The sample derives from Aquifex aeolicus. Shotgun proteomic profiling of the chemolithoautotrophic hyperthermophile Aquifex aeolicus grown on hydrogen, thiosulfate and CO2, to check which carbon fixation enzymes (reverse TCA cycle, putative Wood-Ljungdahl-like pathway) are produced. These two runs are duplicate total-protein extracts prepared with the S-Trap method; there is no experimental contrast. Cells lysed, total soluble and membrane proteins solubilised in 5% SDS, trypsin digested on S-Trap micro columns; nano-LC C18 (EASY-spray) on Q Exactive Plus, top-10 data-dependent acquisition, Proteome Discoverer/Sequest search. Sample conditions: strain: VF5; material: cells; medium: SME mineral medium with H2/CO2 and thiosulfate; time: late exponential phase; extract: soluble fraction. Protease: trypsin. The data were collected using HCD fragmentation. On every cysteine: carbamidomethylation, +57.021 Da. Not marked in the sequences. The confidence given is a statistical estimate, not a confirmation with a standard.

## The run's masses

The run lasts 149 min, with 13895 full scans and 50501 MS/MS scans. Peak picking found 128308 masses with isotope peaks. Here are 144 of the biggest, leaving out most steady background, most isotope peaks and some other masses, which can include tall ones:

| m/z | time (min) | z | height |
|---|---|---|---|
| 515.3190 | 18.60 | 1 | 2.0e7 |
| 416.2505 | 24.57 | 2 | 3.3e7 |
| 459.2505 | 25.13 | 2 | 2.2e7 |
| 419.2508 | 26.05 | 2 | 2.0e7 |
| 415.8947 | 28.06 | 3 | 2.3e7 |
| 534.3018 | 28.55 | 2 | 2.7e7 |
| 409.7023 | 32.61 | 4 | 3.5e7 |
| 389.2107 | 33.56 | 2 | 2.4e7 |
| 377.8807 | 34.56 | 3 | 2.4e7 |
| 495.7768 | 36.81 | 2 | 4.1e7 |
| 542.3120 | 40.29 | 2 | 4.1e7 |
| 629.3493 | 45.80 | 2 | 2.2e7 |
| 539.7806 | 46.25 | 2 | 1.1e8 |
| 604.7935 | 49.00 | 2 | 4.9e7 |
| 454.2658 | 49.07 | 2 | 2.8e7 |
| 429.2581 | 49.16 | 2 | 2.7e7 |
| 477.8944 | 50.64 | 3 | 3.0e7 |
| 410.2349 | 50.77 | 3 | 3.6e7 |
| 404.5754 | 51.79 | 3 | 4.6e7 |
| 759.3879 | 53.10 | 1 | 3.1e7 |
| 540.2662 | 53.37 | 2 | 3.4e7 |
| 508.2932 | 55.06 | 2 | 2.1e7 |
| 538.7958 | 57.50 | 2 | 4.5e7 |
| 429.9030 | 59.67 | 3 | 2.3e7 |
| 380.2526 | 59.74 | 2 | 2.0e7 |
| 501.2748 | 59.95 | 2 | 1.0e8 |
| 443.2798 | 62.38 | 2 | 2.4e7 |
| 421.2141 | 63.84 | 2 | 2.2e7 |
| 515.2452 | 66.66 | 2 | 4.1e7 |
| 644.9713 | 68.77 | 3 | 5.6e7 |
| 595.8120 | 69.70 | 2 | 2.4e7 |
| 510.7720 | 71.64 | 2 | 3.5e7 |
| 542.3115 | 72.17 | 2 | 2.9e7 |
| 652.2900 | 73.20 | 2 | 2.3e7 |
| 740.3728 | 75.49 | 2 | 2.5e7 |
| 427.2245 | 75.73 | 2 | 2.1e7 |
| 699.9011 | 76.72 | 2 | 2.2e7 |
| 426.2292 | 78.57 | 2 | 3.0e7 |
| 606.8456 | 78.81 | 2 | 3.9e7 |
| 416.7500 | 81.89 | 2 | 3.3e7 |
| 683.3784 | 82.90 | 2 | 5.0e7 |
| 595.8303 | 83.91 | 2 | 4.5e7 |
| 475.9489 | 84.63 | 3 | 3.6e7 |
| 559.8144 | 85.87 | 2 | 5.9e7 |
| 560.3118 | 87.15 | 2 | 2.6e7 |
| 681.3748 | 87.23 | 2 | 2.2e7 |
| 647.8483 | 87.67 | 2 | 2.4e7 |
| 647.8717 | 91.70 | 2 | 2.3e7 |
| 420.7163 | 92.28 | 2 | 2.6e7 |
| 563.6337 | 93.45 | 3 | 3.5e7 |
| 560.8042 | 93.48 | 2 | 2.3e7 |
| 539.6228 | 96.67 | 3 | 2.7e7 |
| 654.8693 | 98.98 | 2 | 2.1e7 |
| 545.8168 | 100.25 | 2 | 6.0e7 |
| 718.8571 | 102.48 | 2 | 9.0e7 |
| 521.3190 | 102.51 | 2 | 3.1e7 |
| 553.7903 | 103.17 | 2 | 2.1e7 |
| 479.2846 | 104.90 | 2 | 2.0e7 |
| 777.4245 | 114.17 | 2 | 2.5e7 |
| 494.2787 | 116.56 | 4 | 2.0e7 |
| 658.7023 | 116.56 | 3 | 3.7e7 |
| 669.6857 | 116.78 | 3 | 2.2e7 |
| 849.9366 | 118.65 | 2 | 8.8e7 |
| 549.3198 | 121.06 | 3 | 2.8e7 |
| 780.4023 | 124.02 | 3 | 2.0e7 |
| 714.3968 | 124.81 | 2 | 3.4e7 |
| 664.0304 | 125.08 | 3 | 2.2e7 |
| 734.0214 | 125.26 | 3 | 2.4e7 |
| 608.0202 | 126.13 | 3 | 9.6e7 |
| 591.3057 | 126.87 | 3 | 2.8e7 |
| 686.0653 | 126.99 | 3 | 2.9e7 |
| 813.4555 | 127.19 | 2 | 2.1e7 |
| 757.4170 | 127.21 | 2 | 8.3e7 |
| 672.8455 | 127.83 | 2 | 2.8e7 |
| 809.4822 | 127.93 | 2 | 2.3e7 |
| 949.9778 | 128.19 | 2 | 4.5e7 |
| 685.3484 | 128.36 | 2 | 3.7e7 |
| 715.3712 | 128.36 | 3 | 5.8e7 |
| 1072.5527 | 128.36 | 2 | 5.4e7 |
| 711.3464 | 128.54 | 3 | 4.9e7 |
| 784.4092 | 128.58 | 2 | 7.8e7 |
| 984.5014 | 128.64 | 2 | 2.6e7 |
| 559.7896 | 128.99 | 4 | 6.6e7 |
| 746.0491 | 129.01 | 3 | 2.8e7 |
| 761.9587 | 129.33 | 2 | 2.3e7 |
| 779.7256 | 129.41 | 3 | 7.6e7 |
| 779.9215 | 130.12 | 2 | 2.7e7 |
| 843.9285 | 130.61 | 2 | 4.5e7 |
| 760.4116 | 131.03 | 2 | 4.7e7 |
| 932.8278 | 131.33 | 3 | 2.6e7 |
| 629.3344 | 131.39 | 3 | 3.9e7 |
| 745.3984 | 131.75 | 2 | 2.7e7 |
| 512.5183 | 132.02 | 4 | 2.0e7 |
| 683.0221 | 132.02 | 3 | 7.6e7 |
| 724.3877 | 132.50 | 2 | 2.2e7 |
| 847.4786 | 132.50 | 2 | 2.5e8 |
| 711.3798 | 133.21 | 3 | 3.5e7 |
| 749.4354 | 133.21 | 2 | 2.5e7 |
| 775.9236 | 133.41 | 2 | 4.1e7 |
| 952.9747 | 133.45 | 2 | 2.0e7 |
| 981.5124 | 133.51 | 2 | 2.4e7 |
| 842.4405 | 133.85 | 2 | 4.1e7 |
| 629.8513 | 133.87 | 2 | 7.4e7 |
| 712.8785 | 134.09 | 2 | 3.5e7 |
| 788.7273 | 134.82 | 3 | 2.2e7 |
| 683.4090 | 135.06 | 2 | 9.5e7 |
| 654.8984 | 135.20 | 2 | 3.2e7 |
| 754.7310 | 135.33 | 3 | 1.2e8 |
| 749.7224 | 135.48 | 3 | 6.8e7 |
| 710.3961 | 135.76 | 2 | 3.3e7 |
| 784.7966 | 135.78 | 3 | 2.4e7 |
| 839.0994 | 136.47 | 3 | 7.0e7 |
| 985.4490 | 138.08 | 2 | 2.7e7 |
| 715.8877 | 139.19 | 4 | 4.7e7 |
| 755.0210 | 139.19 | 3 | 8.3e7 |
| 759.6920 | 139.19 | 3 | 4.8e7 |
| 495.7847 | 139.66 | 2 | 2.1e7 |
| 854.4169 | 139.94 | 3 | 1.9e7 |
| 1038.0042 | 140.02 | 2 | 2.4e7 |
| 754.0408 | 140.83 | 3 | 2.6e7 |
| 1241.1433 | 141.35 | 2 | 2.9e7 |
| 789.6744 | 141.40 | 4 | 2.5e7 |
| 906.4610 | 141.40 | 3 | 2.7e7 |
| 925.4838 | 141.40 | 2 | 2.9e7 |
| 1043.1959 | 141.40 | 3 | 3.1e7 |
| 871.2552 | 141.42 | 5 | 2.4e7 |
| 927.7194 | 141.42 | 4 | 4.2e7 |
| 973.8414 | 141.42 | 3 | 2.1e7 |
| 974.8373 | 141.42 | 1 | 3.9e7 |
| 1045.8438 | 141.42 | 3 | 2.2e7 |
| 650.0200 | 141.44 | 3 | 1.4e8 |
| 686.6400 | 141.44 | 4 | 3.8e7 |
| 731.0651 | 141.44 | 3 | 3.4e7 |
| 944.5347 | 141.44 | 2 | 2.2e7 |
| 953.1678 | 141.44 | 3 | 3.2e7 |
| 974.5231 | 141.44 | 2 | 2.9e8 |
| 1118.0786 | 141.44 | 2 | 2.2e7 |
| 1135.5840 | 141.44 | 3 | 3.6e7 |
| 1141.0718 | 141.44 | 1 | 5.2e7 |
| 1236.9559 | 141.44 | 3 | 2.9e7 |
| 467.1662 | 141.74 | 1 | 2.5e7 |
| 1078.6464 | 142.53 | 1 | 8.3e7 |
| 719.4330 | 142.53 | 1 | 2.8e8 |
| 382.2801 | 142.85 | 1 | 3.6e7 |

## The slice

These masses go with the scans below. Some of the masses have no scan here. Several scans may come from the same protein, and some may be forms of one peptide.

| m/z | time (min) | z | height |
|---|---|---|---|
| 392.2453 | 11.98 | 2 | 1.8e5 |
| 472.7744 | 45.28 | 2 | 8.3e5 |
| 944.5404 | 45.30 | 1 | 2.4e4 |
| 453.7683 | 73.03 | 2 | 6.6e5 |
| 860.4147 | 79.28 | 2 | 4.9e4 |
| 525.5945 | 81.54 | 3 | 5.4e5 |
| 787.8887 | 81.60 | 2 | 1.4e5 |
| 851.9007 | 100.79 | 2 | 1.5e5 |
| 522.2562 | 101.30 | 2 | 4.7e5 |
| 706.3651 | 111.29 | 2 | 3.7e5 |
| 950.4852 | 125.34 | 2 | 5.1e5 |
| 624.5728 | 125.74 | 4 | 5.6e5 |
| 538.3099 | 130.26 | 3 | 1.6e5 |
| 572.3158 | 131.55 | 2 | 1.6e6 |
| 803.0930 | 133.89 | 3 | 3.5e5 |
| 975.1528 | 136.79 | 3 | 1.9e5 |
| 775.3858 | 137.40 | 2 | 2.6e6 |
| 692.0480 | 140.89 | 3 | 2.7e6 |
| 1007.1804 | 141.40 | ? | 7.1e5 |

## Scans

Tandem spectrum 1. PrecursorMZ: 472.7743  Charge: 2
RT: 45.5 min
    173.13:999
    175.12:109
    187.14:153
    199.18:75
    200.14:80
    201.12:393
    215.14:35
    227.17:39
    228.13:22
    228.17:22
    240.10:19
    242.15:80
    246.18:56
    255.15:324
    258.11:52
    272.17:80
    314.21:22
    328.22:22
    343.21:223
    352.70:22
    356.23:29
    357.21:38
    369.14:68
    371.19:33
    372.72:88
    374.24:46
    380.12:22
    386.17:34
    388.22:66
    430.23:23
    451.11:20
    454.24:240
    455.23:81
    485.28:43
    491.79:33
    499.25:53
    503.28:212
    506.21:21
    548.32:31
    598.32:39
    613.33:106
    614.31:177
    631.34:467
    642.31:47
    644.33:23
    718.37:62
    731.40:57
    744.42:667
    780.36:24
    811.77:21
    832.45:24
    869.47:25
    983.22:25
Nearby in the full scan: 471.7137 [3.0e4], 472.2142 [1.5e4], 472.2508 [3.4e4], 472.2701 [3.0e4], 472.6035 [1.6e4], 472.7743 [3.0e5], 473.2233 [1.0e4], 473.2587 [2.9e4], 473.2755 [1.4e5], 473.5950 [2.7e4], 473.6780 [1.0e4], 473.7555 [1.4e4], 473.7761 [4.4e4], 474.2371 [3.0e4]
Leading candidate: SLIQEQVK
Confidence: almost certain, 99%
From: Aspartate carbamoyltransferase catalytic subunit (pyrB, O66726)
Peak identities: 173.13 (a2) | 199.18 (int(LI-28)) | 200.14 (int(QV-28)) | 201.12 (b2) | 227.17 (int(LI)) | 228.13 (int(QV)) | 228.17 (y2-18) | 240.10 (int(QE-18)) | 242.15 (int(IQ)) | 246.18 (y2) | 258.11 (int(QE)) | 314.21 (b3) | 356.23 (y3-18) | 357.21 (y3-17) | 371.19 (int(IQE)) | 372.72 (y6^2) | 374.24 (y3) | 386.17 (int(QEQ)) | 499.25 (int(IQEQ)) | 503.28 (y4) | 613.33 (y5-18) | 614.31 (y5-17) | 631.34 (y5) | 744.42 (y6)

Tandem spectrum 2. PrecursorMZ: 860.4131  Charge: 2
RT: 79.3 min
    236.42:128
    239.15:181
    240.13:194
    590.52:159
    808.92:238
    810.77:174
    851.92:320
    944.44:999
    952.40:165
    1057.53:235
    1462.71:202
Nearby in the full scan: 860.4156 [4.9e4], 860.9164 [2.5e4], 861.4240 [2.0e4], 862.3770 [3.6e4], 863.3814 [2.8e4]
Leading candidate: QKENYIPSESSYFK
Confidence: about even, 60%
From: Aspartate carbamoyltransferase catalytic subunit (pyrB, O66726), if the peptide is right
Peak identities: 239.15 (b2-18) | 240.13 (b2-17) | 944.44 (y8) | 1057.53 (y9)

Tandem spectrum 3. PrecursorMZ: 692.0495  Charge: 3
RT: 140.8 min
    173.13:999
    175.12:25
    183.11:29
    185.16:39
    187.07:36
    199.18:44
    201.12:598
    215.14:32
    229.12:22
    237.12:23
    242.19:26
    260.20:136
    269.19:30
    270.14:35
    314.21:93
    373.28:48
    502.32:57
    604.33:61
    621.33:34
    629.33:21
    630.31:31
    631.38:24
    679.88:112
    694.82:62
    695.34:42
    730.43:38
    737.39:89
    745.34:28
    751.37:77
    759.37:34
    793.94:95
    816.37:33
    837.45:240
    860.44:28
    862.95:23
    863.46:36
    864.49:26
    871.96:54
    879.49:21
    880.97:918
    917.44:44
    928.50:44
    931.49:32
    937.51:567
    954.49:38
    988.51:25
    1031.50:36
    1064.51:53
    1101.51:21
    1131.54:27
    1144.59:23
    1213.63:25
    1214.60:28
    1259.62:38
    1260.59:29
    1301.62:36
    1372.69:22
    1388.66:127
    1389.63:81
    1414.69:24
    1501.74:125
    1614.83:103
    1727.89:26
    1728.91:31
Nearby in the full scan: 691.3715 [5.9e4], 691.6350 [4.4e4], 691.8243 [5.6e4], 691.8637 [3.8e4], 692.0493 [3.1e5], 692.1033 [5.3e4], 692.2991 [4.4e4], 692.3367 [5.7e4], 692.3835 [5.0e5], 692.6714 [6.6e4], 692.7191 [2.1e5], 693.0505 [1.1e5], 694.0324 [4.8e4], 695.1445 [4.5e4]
Leading candidate: SLISSLDLTREEVEEILK
Confidence: almost certain, 99%
From: Aspartate carbamoyltransferase catalytic subunit (pyrB, O66726)
Peak identities: 173.13 (a2) | 183.11 (b2-18) | 201.12 (b2) | 215.14 (int(LT)) | 229.12 (int(LD)) | 242.19 (y2-18) | 260.20 (y2) | 314.21 (b3) | 373.28 (y3) | 502.32 (y4) | 679.88 (y11^2) | 730.43 (y6) | 737.39 (y12^2) | 793.94 (y13^2) | 837.45 (y14^2) | 871.96 (y15-18^2) | 880.97 (y15^2) | 928.50 (y16-18^2) | 937.51 (y16^2)

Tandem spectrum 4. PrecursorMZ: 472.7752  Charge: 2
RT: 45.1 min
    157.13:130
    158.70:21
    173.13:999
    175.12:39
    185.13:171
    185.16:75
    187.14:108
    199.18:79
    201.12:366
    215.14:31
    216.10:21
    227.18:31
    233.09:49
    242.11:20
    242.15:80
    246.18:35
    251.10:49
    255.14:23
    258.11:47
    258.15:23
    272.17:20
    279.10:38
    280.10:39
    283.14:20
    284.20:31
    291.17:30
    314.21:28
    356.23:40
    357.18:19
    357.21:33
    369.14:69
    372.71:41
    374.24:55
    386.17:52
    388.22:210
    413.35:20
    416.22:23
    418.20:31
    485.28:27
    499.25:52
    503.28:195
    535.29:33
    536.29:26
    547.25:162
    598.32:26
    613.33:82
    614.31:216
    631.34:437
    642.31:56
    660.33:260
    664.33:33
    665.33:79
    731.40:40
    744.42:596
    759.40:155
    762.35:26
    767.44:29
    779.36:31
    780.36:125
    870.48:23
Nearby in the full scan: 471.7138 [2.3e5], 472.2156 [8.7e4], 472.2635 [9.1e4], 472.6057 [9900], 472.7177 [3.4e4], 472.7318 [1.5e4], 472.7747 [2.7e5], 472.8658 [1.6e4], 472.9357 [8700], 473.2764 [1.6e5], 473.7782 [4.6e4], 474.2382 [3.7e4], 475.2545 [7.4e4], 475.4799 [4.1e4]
The same precursor as scan 1 and at about the same time. The peaks in common include that scan's b2, b3, y2, y3, y4, y5, y6 and y6^2.
Leading candidate: SLIQEQVK
Confidence: almost certain, 99%
From: Aspartate carbamoyltransferase catalytic subunit (pyrB, O66726)
Peak identities: 173.13 (a2) | 199.18 (int(LI-28)) | 201.12 (b2) | 227.18 (int(LI)) | 242.15 (int(IQ)) | 246.18 (y2) | 258.11 (int(QE)) | 314.21 (b3) | 356.23 (y3-18) | 357.18 (int(EQV)) | 357.21 (y3-17) | 372.71 (y6^2) | 374.24 (y3) | 386.17 (int(QEQ)) | 499.25 (int(IQEQ)) | 503.28 (y4) | 613.33 (y5-18) | 614.31 (y5-17) | 631.34 (y5) | 744.42 (y6)
Another precursor seems to contribute: YDEFPGSK (2+), giving 279.10 (b2) | 291.17 (y3) | 388.22 (y4) | 664.33 (y6) | 779.36 (y7)

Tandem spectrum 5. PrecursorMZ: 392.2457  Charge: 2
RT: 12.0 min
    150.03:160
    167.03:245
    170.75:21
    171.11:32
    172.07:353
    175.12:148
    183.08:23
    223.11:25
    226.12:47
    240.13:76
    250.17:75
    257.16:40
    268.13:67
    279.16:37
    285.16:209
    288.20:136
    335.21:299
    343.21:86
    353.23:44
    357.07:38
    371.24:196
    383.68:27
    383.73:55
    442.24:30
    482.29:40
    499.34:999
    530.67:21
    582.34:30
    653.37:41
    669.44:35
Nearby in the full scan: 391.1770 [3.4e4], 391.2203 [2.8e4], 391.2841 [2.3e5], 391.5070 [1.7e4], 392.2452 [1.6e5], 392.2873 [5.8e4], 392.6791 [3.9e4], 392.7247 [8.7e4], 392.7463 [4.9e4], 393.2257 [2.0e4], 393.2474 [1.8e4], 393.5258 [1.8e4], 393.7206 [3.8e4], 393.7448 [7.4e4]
Leading candidate: NGIPVRK
Confidence: more likely than not, 65%
From: Aspartate carbamoyltransferase catalytic subunit (pyrB, O66726), if the peptide is right
Peak identities: 171.11 (int(GI)) | 172.07 (b2) | 250.17 (y4^2) | 257.16 (a3) | 268.13 (b3-17) | 285.16 (b3) | 353.23 (int(PVR)) | 383.73 (p-17^2) | 499.34 (y4) | 669.44 (y6)

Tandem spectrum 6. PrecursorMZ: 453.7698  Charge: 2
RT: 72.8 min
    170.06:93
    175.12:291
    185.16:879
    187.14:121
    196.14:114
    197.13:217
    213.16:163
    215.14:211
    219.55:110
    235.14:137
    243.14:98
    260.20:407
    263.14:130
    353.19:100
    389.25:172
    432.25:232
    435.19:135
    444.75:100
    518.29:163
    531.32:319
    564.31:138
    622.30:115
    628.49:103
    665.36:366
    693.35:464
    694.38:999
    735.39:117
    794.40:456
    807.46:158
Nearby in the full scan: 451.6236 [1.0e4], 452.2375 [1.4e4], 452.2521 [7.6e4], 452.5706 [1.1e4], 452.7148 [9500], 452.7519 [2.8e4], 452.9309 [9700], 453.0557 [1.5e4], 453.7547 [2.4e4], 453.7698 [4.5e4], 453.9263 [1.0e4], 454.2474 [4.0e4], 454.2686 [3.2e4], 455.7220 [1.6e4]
Leading candidate: VLYVGDIK
Confidence: almost certain, 99%
From: Aspartate carbamoyltransferase catalytic subunit (pyrB, O66726)
Peak identities: 185.16 (a2) | 213.16 (b2) | 235.14 (int(YV-28)) | 260.20 (y2) | 263.14 (int(YV)) | 432.25 (y4) | 435.19 (int(YVGD)) | 531.32 (y5) | 694.38 (y6) | 807.46 (y7)

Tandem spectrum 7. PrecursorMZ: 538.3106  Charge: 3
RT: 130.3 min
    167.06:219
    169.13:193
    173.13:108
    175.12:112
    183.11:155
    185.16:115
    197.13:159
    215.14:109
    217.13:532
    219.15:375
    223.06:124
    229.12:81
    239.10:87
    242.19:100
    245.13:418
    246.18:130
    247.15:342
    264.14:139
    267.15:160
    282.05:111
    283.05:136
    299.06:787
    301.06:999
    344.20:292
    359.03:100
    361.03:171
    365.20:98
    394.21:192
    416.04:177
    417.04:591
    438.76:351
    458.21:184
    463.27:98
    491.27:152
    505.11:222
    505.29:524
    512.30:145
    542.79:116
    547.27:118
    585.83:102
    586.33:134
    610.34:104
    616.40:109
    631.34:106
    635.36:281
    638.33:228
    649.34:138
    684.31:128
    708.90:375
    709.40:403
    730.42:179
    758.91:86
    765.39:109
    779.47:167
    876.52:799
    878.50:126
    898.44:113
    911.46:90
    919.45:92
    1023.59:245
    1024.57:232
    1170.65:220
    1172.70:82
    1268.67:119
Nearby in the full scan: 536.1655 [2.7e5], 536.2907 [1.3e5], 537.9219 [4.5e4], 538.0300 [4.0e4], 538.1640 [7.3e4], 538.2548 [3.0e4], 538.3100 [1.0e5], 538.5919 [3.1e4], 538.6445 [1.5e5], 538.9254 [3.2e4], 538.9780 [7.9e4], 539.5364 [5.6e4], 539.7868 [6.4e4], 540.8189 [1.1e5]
Leading candidate: VPFVFFPYKEIVK
Confidence: almost certain, 99%
From: Aspartate carbamoyltransferase catalytic subunit (pyrB, O66726)
Peak identities: 169.13 (a2) | 197.13 (b2) | 246.18 (y2) | 344.20 (b3) | 394.21 (int(FVF)) | 438.76 (y7^2) | 491.27 (int(PFVF)) | 505.29 (y12^3) | 512.30 (y8^2) | 585.83 (y9^2) | 586.33 (y9^2 M+1) | 616.40 (y5) | 631.34 (int(PYKEI)) | 635.36 (y10^2) | 638.33 (int(PFVFF)) | 708.90 (y11^2) | 730.42 (int(PYKEIV)) | 779.47 (y6) | 876.52 (y7) | 1023.59 (y8) | 1170.65 (y9)

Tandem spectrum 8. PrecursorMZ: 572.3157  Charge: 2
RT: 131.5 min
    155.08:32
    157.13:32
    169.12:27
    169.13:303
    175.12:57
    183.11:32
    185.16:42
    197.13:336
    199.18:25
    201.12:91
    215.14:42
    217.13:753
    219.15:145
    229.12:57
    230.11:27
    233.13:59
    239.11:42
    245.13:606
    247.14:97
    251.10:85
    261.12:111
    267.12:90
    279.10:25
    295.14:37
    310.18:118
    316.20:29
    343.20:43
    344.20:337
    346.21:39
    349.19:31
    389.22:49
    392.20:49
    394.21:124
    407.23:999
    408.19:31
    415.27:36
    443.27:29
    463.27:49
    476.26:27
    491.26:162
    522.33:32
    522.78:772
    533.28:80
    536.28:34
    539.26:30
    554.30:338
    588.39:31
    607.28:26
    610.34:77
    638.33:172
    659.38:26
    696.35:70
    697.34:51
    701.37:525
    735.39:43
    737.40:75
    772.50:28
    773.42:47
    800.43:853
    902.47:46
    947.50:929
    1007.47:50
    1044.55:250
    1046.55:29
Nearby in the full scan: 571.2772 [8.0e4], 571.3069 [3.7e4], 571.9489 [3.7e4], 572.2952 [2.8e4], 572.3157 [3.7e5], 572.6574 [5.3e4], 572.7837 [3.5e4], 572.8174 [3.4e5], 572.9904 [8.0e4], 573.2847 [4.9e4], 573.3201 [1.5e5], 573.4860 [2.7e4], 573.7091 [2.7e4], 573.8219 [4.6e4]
Relative to scan 7, this peptide measures about 469.29 Da lighter. Recurring here: scan 7's b2 and b3. Moved by the same mass: scan 7's y6 to 310.18 (y2 here), y7 to 407.23 (y3 here), y8 to 554.30 (y4 here), y9 to 701.37 (y5 here).
Leading candidate: VPFVFFPYK
Confidence: almost certain, 99%
From: Aspartate carbamoyltransferase catalytic subunit (pyrB, O66726)
Peak identities: 169.13 (a2) | 197.13 (b2) | 217.13 (int(PF-28)) | 219.15 (int(FV-28)) | 233.13 (int(PY-28)) | 245.13 (int(PF)) | 247.14 (int(FV)) | 261.12 (int(PY)) | 295.14 (int(FF)) | 310.18 (y2) | 316.20 (a3) | 344.20 (b3) | 389.22 (y3-18) | 392.20 (int(FFP)) | 394.21 (int(FVF)) | 407.23 (y3) | 415.27 (a4) | 443.27 (b4) | 491.26 (int(PFVF)) | 522.78 (y8^2) | 554.30 (y4) | 638.33 (int(PFVFF)) | 701.37 (y5) | 735.39 (int(PFVFFP)) | 737.40 (b6) | 800.43 (y6) | 947.50 (y7) | 1044.55 (y8)

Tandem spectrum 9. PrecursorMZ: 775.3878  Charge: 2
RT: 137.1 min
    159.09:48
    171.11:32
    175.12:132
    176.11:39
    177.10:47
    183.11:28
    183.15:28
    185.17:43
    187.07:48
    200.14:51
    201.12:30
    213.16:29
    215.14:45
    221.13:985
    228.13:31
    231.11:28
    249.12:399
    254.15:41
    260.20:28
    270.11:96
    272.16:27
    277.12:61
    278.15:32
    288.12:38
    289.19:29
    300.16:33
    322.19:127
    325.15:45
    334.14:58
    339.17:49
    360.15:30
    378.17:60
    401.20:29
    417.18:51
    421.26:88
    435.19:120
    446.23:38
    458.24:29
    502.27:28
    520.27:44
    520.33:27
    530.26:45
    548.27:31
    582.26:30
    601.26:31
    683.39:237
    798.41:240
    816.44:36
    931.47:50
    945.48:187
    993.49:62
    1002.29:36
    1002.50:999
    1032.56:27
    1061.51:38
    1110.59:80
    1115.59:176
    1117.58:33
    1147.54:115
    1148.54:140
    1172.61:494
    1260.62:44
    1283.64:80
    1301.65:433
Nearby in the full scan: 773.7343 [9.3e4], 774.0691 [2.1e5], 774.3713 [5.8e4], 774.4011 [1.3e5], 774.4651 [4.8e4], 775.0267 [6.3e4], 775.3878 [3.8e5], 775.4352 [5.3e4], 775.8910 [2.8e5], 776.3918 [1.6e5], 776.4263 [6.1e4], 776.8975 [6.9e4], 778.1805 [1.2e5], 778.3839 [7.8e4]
Leading candidate: TFEGLGFDYVVFR
Confidence: almost certain, 99%
From: Aspartate carbamoyltransferase catalytic subunit (pyrB, O66726)
Peak identities: 171.11 (int(GL)) | 175.12 (y1) | 187.07 (int(EG)) | 221.13 (a2) | 228.13 (int(GLG)) | 231.11 (b2-18) | 249.12 (b2) | 277.12 (int(FE)) | 300.16 (int(EGL)) | 322.19 (y2) | 334.14 (int(FEG)) | 360.15 (b3-18) | 378.17 (b3) | 417.18 (b4-18) | 421.26 (y3) | 435.19 (b4) | 530.26 (b5-18) | 548.27 (b5) | 683.39 (y5) | 798.41 (y6) | 945.48 (y7) | 1002.50 (y8) | 1115.59 (y9) | 1172.61 (y10) | 1283.64 (y11-18) | 1301.65 (y11)

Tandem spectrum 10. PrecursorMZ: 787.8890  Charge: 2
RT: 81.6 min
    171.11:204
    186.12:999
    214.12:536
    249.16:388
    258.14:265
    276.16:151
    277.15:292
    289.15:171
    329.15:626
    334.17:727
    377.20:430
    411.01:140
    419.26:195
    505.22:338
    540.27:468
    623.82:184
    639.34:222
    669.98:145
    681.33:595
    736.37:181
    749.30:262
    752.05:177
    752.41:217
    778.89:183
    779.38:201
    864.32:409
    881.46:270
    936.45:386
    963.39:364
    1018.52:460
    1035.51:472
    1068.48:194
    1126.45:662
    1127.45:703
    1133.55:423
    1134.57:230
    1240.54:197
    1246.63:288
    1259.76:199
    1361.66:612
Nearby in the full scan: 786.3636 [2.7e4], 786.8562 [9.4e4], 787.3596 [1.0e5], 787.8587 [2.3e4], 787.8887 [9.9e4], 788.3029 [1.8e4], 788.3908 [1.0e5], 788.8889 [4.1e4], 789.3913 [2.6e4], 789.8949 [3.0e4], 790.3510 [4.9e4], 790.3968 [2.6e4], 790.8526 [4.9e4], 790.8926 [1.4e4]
Leading candidate: NVDIDHELVYTEK
Confidence: almost certain, 99%
From: Aspartate carbamoyltransferase catalytic subunit (pyrB, O66726)
Peak identities: 186.12 (a2) | 214.12 (b2) | 258.14 (y2-18) | 276.16 (y2) | 329.15 (b3) | 377.20 (y3) | 540.27 (y4) | 623.82 (y10^2) | 639.34 (y5) | 681.33 (y11^2) | 778.89 (p-18^2) | 779.38 (p-17^2) | 881.46 (y7) | 936.45 (b8) | 1018.52 (y8) | 1035.51 (b9) | 1133.55 (y9) | 1246.63 (y10) | 1361.66 (y11)

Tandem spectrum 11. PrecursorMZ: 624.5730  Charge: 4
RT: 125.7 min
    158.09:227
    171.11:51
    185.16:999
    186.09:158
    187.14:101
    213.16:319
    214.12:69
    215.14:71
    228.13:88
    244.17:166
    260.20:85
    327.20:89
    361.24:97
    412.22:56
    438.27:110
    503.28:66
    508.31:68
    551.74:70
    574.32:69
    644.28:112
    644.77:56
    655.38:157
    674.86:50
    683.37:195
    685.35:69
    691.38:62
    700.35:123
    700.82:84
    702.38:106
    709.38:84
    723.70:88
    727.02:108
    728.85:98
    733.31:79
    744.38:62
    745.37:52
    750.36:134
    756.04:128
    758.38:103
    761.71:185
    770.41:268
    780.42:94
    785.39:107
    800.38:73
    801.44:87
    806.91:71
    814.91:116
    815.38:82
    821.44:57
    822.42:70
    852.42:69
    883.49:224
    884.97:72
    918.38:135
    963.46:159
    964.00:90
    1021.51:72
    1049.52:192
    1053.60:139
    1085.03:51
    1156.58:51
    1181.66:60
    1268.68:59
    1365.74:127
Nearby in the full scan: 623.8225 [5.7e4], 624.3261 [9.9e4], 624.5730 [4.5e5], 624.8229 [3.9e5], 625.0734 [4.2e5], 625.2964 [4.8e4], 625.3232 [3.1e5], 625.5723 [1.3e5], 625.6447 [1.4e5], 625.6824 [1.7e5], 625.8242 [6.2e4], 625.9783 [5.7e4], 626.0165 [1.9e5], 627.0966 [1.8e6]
Leading candidate: LVNAGDGTHQHPSQGLIDFFTIK
Confidence: almost certain, 99%
From: Aspartate carbamoyltransferase catalytic subunit (pyrB, O66726)
Peak identities: 158.09 (int(NA-28)) | 171.11 (int(GL)) | 185.16 (a2) | 186.09 (int(NA)) | 187.14 (int(TI-28)) | 213.16 (b2) | 214.12 (int(VN)) | 215.14 (int(TI)) | 260.20 (y2) | 327.20 (b3) | 361.24 (y3) | 508.31 (y4) | 655.38 (y5) | 674.86 (y12-17^2) | 683.37 (y12^2) | 723.70 (y20^3) | 750.36 (b15^2) | 761.71 (y21^3) | 770.41 (y6) | 883.49 (y7) | 1049.52 (y19^2) | 1053.60 (y9) | 1085.03 (y20^2) | 1181.66 (y10) | 1268.68 (y11) | 1365.74 (y12)

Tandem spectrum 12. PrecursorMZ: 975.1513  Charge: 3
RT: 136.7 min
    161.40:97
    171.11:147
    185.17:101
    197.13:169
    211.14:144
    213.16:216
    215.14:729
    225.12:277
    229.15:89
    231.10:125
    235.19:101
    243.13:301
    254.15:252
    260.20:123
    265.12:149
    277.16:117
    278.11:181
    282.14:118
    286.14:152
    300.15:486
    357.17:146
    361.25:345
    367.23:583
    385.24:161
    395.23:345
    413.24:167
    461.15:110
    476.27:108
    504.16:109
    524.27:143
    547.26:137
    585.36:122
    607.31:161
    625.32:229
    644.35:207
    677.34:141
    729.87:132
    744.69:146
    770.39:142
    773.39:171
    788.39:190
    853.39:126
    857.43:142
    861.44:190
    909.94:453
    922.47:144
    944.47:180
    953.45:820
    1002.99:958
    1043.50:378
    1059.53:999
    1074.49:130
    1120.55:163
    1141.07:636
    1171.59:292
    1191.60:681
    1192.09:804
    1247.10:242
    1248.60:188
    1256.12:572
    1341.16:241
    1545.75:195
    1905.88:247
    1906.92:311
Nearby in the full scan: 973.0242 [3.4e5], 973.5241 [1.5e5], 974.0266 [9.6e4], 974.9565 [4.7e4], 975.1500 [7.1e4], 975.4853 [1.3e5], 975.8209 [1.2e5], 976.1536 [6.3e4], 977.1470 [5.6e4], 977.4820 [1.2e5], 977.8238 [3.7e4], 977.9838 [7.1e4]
Leading candidate: ELGIETYLVSGSESSTVKGESFFDTLK
Confidence: almost certain, 99%
From: Aspartate carbamoyltransferase catalytic subunit (pyrB, O66726)
Peak identities: 171.11 (int(LG)) | 185.17 (int(LV-28)) | 213.16 (int(LV)) | 215.14 (a2) | 225.12 (b2-18) | 231.10 (int(ET)) | 243.13 (b2) | 260.20 (y2) | 265.12 (int(TY)) | 277.16 (int(YL)) | 282.14 (b3-18) | 300.15 (b3) | 361.25 (y3) | 385.24 (a4) | 395.23 (b4-18) | 413.24 (b4) | 476.27 (y4) | 524.27 (b5-18) | 625.32 (b6-18) | 677.34 (y12-18^2) | 729.87 (y13^2) | 773.39 (y14^2) | 788.39 (b7-18) | 857.43 (y7) | 909.94 (y17^2) | 944.47 (y18-18^2) | 953.45 (y18^2) | 1002.99 (y19^2) | 1043.50 (y9) | 1059.53 (y20^2) | 1141.07 (y21^2) | 1171.59 (y10) | 1191.60 (y22^2) | 1247.10 (y23-18^2) | 1256.12 (y23^2) | 1341.16 (y25^2) | 1545.75 (y14) | 1905.88 (y18)

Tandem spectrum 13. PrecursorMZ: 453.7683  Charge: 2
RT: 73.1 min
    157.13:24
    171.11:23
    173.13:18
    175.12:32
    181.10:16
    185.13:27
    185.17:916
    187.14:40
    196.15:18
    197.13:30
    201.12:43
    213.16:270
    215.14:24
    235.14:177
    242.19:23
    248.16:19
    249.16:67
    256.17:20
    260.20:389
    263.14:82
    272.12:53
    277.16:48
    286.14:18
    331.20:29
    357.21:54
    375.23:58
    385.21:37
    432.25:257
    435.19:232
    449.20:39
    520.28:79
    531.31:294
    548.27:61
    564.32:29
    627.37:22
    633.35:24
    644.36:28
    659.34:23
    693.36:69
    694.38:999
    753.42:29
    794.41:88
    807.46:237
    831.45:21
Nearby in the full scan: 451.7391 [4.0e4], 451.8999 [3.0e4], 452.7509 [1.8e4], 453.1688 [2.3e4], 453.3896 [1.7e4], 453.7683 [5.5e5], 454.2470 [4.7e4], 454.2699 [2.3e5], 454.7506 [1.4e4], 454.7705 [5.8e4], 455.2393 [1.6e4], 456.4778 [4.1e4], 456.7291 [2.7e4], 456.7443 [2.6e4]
Same precursor as scan 6 and at about the same time. Recurring here: that scan's b2, y2, y4, y5, y6 and y7.
Leading candidate: VLYVGDIK
Confidence: almost certain, 99%
From: Aspartate carbamoyltransferase catalytic subunit (pyrB, O66726)
Peak identities: 185.17 (a2) | 213.16 (b2) | 235.14 (int(YV-28)) | 242.19 (y2-18) | 249.16 (int(LY-28)) | 260.20 (y2) | 263.14 (int(YV)) | 272.12 (int(VGD)) | 277.16 (int(LY)) | 286.14 (int(GDI)) | 357.21 (y3-18) | 375.23 (y3) | 385.21 (int(VGDI)) | 432.25 (y4) | 435.19 (int(YVGD)) | 531.31 (y5) | 694.38 (y6) | 807.46 (y7)

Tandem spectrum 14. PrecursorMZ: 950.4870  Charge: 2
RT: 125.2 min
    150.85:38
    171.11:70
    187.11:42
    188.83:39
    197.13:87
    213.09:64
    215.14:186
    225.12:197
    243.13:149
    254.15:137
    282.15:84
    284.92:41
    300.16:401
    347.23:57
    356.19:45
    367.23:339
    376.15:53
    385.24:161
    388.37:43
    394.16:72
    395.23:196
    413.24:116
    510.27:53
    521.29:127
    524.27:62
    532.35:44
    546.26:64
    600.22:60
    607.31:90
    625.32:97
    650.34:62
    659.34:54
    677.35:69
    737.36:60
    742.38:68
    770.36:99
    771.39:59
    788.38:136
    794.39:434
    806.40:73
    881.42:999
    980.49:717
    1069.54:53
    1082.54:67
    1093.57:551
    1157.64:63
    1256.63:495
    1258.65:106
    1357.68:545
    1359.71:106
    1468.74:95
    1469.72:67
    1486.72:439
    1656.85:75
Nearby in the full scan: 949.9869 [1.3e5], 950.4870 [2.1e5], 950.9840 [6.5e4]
Leading candidate: ELGIETYLVSGSESSTVK via the M+1 peak
Confidence: almost certain, 99%
From: Aspartate carbamoyltransferase catalytic subunit (pyrB, O66726)
Peak identities: 171.11 (int(LG)) | 187.11 (int(VS)) | 215.14 (a2) | 225.12 (b2-18) | 243.13 (b2) | 282.15 (b3-18) | 300.16 (b3) | 347.23 (y3) | 376.15 (int(ETY-18)) | 385.24 (a4) | 394.16 (int(ETY)) | 395.23 (b4-18) | 413.24 (b4) | 521.29 (y5) | 524.27 (b5-18) | 625.32 (b6-18) | 650.34 (y6) | 737.36 (y7) | 788.38 (b7-18) | 794.39 (y8) | 806.40 (b7) | 881.42 (y9) | 980.49 (y10) | 1093.57 (y11) | 1256.63 (y12) | 1357.68 (y13) | 1486.72 (y14)

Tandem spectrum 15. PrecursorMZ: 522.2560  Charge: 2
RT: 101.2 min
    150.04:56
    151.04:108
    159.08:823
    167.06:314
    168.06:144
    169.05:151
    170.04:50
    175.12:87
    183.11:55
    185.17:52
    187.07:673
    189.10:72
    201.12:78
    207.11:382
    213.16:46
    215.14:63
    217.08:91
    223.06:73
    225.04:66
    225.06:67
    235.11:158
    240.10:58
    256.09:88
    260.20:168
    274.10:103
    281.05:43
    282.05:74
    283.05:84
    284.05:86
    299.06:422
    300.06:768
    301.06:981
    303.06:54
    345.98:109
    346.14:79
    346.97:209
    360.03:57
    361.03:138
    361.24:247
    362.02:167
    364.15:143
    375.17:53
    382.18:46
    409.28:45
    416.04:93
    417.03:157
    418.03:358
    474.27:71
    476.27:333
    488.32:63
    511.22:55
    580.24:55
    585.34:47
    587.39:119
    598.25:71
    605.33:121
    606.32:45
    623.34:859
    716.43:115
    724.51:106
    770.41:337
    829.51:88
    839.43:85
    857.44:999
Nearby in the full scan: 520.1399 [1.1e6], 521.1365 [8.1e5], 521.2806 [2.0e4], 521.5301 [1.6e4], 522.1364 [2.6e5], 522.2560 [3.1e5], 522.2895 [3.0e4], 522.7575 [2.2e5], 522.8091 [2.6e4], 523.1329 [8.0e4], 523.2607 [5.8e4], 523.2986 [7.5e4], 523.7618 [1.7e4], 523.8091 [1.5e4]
Relative to scan 12, this peptide measures about 1879.93 Da lighter. The peaks in common include that scan's y2, y3, y4 and y7.
Leading candidate: GESFFDTLK
Confidence: almost certain, 99%
From: Aspartate carbamoyltransferase catalytic subunit (pyrB, O66726)
Peak identities: 159.08 (a2) | 187.07 (b2) | 207.11 (int(SF-28)) | 215.14 (int(TL)) | 217.08 (int(ES)) | 235.11 (int(SF)) | 256.09 (b3-18) | 260.20 (y2) | 274.10 (b3) | 346.14 (int(ESF-18)) | 361.24 (y3) | 364.15 (int(ESF)) | 382.18 (int(SFF)) | 476.27 (y4) | 511.22 (int(ESFF)) | 605.33 (y5-18) | 623.34 (y5) | 770.41 (y6) | 839.43 (y7-18) | 857.44 (y7)

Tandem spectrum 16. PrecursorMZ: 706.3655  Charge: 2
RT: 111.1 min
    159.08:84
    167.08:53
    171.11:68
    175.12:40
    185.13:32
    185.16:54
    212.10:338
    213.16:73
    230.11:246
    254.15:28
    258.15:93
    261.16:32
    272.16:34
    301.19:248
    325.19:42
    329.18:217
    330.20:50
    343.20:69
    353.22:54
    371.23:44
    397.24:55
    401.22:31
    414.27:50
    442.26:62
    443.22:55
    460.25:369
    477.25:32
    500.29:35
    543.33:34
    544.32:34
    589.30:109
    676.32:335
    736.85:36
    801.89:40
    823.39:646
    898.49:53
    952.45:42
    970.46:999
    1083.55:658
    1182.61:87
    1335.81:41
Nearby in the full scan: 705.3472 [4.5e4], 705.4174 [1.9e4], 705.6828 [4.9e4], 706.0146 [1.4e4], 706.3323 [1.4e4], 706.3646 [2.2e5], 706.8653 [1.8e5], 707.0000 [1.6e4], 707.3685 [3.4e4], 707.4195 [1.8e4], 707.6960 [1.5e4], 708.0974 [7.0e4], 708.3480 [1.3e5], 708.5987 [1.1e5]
Leading candidate: ASAVLFFSEPSTR
Confidence: almost certain, 99%
From: Aspartate carbamoyltransferase catalytic subunit (pyrB, O66726)
Peak identities: 159.08 (b2) | 171.11 (int(AV)) | 175.12 (y1) | 185.16 (int(VL-28)) | 212.10 (b3-18) | 213.16 (int(VL)) | 230.11 (b3) | 258.15 (int(SAV)) | 261.16 (int(LF)) | 301.19 (a4) | 329.18 (b4) | 371.23 (int(SAVL)) | 414.27 (a5) | 442.26 (b5) | 443.22 (y4-17) | 460.25 (y4) | 589.30 (y5) | 676.32 (y6) | 823.39 (y7) | 952.45 (y8-18) | 970.46 (y8) | 1083.55 (y9) | 1182.61 (y10)

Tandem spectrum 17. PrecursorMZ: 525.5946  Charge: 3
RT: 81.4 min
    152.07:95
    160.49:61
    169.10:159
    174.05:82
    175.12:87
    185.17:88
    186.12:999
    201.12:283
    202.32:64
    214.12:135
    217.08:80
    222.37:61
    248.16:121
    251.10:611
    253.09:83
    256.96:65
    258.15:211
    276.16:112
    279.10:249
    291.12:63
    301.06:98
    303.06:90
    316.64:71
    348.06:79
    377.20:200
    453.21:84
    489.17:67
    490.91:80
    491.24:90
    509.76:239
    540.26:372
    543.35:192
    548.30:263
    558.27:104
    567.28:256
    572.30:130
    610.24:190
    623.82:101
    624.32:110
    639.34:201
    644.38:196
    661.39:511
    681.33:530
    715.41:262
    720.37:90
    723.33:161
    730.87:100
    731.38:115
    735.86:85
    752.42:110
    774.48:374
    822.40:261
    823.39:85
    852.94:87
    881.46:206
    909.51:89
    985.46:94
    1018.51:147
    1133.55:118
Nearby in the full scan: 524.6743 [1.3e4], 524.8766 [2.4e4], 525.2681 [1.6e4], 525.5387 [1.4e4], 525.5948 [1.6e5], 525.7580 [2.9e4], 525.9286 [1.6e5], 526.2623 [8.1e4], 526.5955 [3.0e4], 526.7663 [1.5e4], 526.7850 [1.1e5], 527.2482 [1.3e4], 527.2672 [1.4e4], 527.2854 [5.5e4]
Same neutral mass as scan 10, in a different charge state and at about the same time. The peaks in common include scan 10's y3, y4, y5, y7, y8, y9, y10^2 and y11^2.
Leading candidate: NVDIDHELVYTEK
Confidence: almost certain, 99%
From: Aspartate carbamoyltransferase catalytic subunit (pyrB, O66726)
Peak identities: 186.12 (a2) | 214.12 (b2) | 253.09 (int(DH)) | 258.15 (y2-18) | 276.16 (y2) | 377.20 (y3) | 509.76 (y8^2) | 540.26 (y4) | 558.27 (y9-18^2) | 567.28 (y9^2) | 623.82 (y10^2) | 624.32 (y10^2 M+1) | 639.34 (y5) | 681.33 (y11^2) | 730.87 (y12^2) | 731.38 (y12^2 M+1) | 752.42 (y6) | 881.46 (y7) | 1018.51 (y8) | 1133.55 (y9)

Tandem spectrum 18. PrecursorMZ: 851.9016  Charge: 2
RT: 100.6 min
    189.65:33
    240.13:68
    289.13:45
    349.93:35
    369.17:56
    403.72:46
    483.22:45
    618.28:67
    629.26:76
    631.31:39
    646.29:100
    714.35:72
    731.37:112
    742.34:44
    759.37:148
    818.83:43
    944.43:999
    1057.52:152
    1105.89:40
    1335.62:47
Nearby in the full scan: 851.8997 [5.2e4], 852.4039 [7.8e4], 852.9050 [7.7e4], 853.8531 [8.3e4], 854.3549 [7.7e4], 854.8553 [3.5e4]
Leading candidate: (pyro)-QKENYIPSESSYFK
Confidence: highly likely, 90%
From: Aspartate carbamoyltransferase catalytic subunit (pyrB, O66726)
Peak identities: 240.13 (b2) | 369.17 (b3) | 483.22 (b4) | 629.26 (b5-17) | 631.31 (y5) | 646.29 (b5) | 731.37 (a6) | 742.34 (b6-17) | 759.37 (b6) | 944.43 (y8) | 1057.52 (y9)

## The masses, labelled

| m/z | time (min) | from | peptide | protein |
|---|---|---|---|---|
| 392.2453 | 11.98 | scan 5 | NGIPVRK (uncertain) | pyrB, if the peptide is right |
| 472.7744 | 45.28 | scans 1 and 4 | SLIQEQVK | pyrB |
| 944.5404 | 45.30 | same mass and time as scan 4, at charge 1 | SLIQEQVK | pyrB |
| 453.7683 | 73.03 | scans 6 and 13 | VLYVGDIK | pyrB |
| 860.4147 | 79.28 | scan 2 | QKENYIPSESSYFK (uncertain) | pyrB, if the peptide is right |
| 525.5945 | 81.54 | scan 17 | NVDIDHELVYTEK | pyrB |
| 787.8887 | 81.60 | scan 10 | NVDIDHELVYTEK | pyrB |
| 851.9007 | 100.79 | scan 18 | (pyro)-QKENYIPSESSYFK | pyrB |
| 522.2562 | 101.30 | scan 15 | GESFFDTLK | pyrB |
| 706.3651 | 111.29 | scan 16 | ASAVLFFSEPSTR | pyrB |
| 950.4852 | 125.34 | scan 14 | ELGIETYLVSGSESSTVK via the M+1 peak | pyrB |
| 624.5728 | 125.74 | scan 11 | LVNAGDGTHQHPSQGLIDFFTIK | pyrB |
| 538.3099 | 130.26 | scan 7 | VPFVFFPYKEIVK | pyrB |
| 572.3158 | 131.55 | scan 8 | VPFVFFPYK | pyrB |
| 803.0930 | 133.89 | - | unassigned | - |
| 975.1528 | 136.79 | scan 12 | ELGIETYLVSGSESSTVKGESFFDTLK | pyrB |
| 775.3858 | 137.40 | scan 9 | TFEGLGFDYVVFR | pyrB |
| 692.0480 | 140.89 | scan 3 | SLISSLDLTREEVEEILK | pyrB |
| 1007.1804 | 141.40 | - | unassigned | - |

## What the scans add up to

- Scans 1, 3, 4, 6, 7, 8, 9, 10, 11, 12, 13, 14, 15, 16, 17 and 18: 13 peptides of Aspartate carbamoyltransferase catalytic subunit (pyrB, O66726). These scans cover residues 3-20, 35-47, 58-110, 116-138, 149-156, 219-232 and 256-276 of its 291 residues. Scans 2 and 5 may belong here too.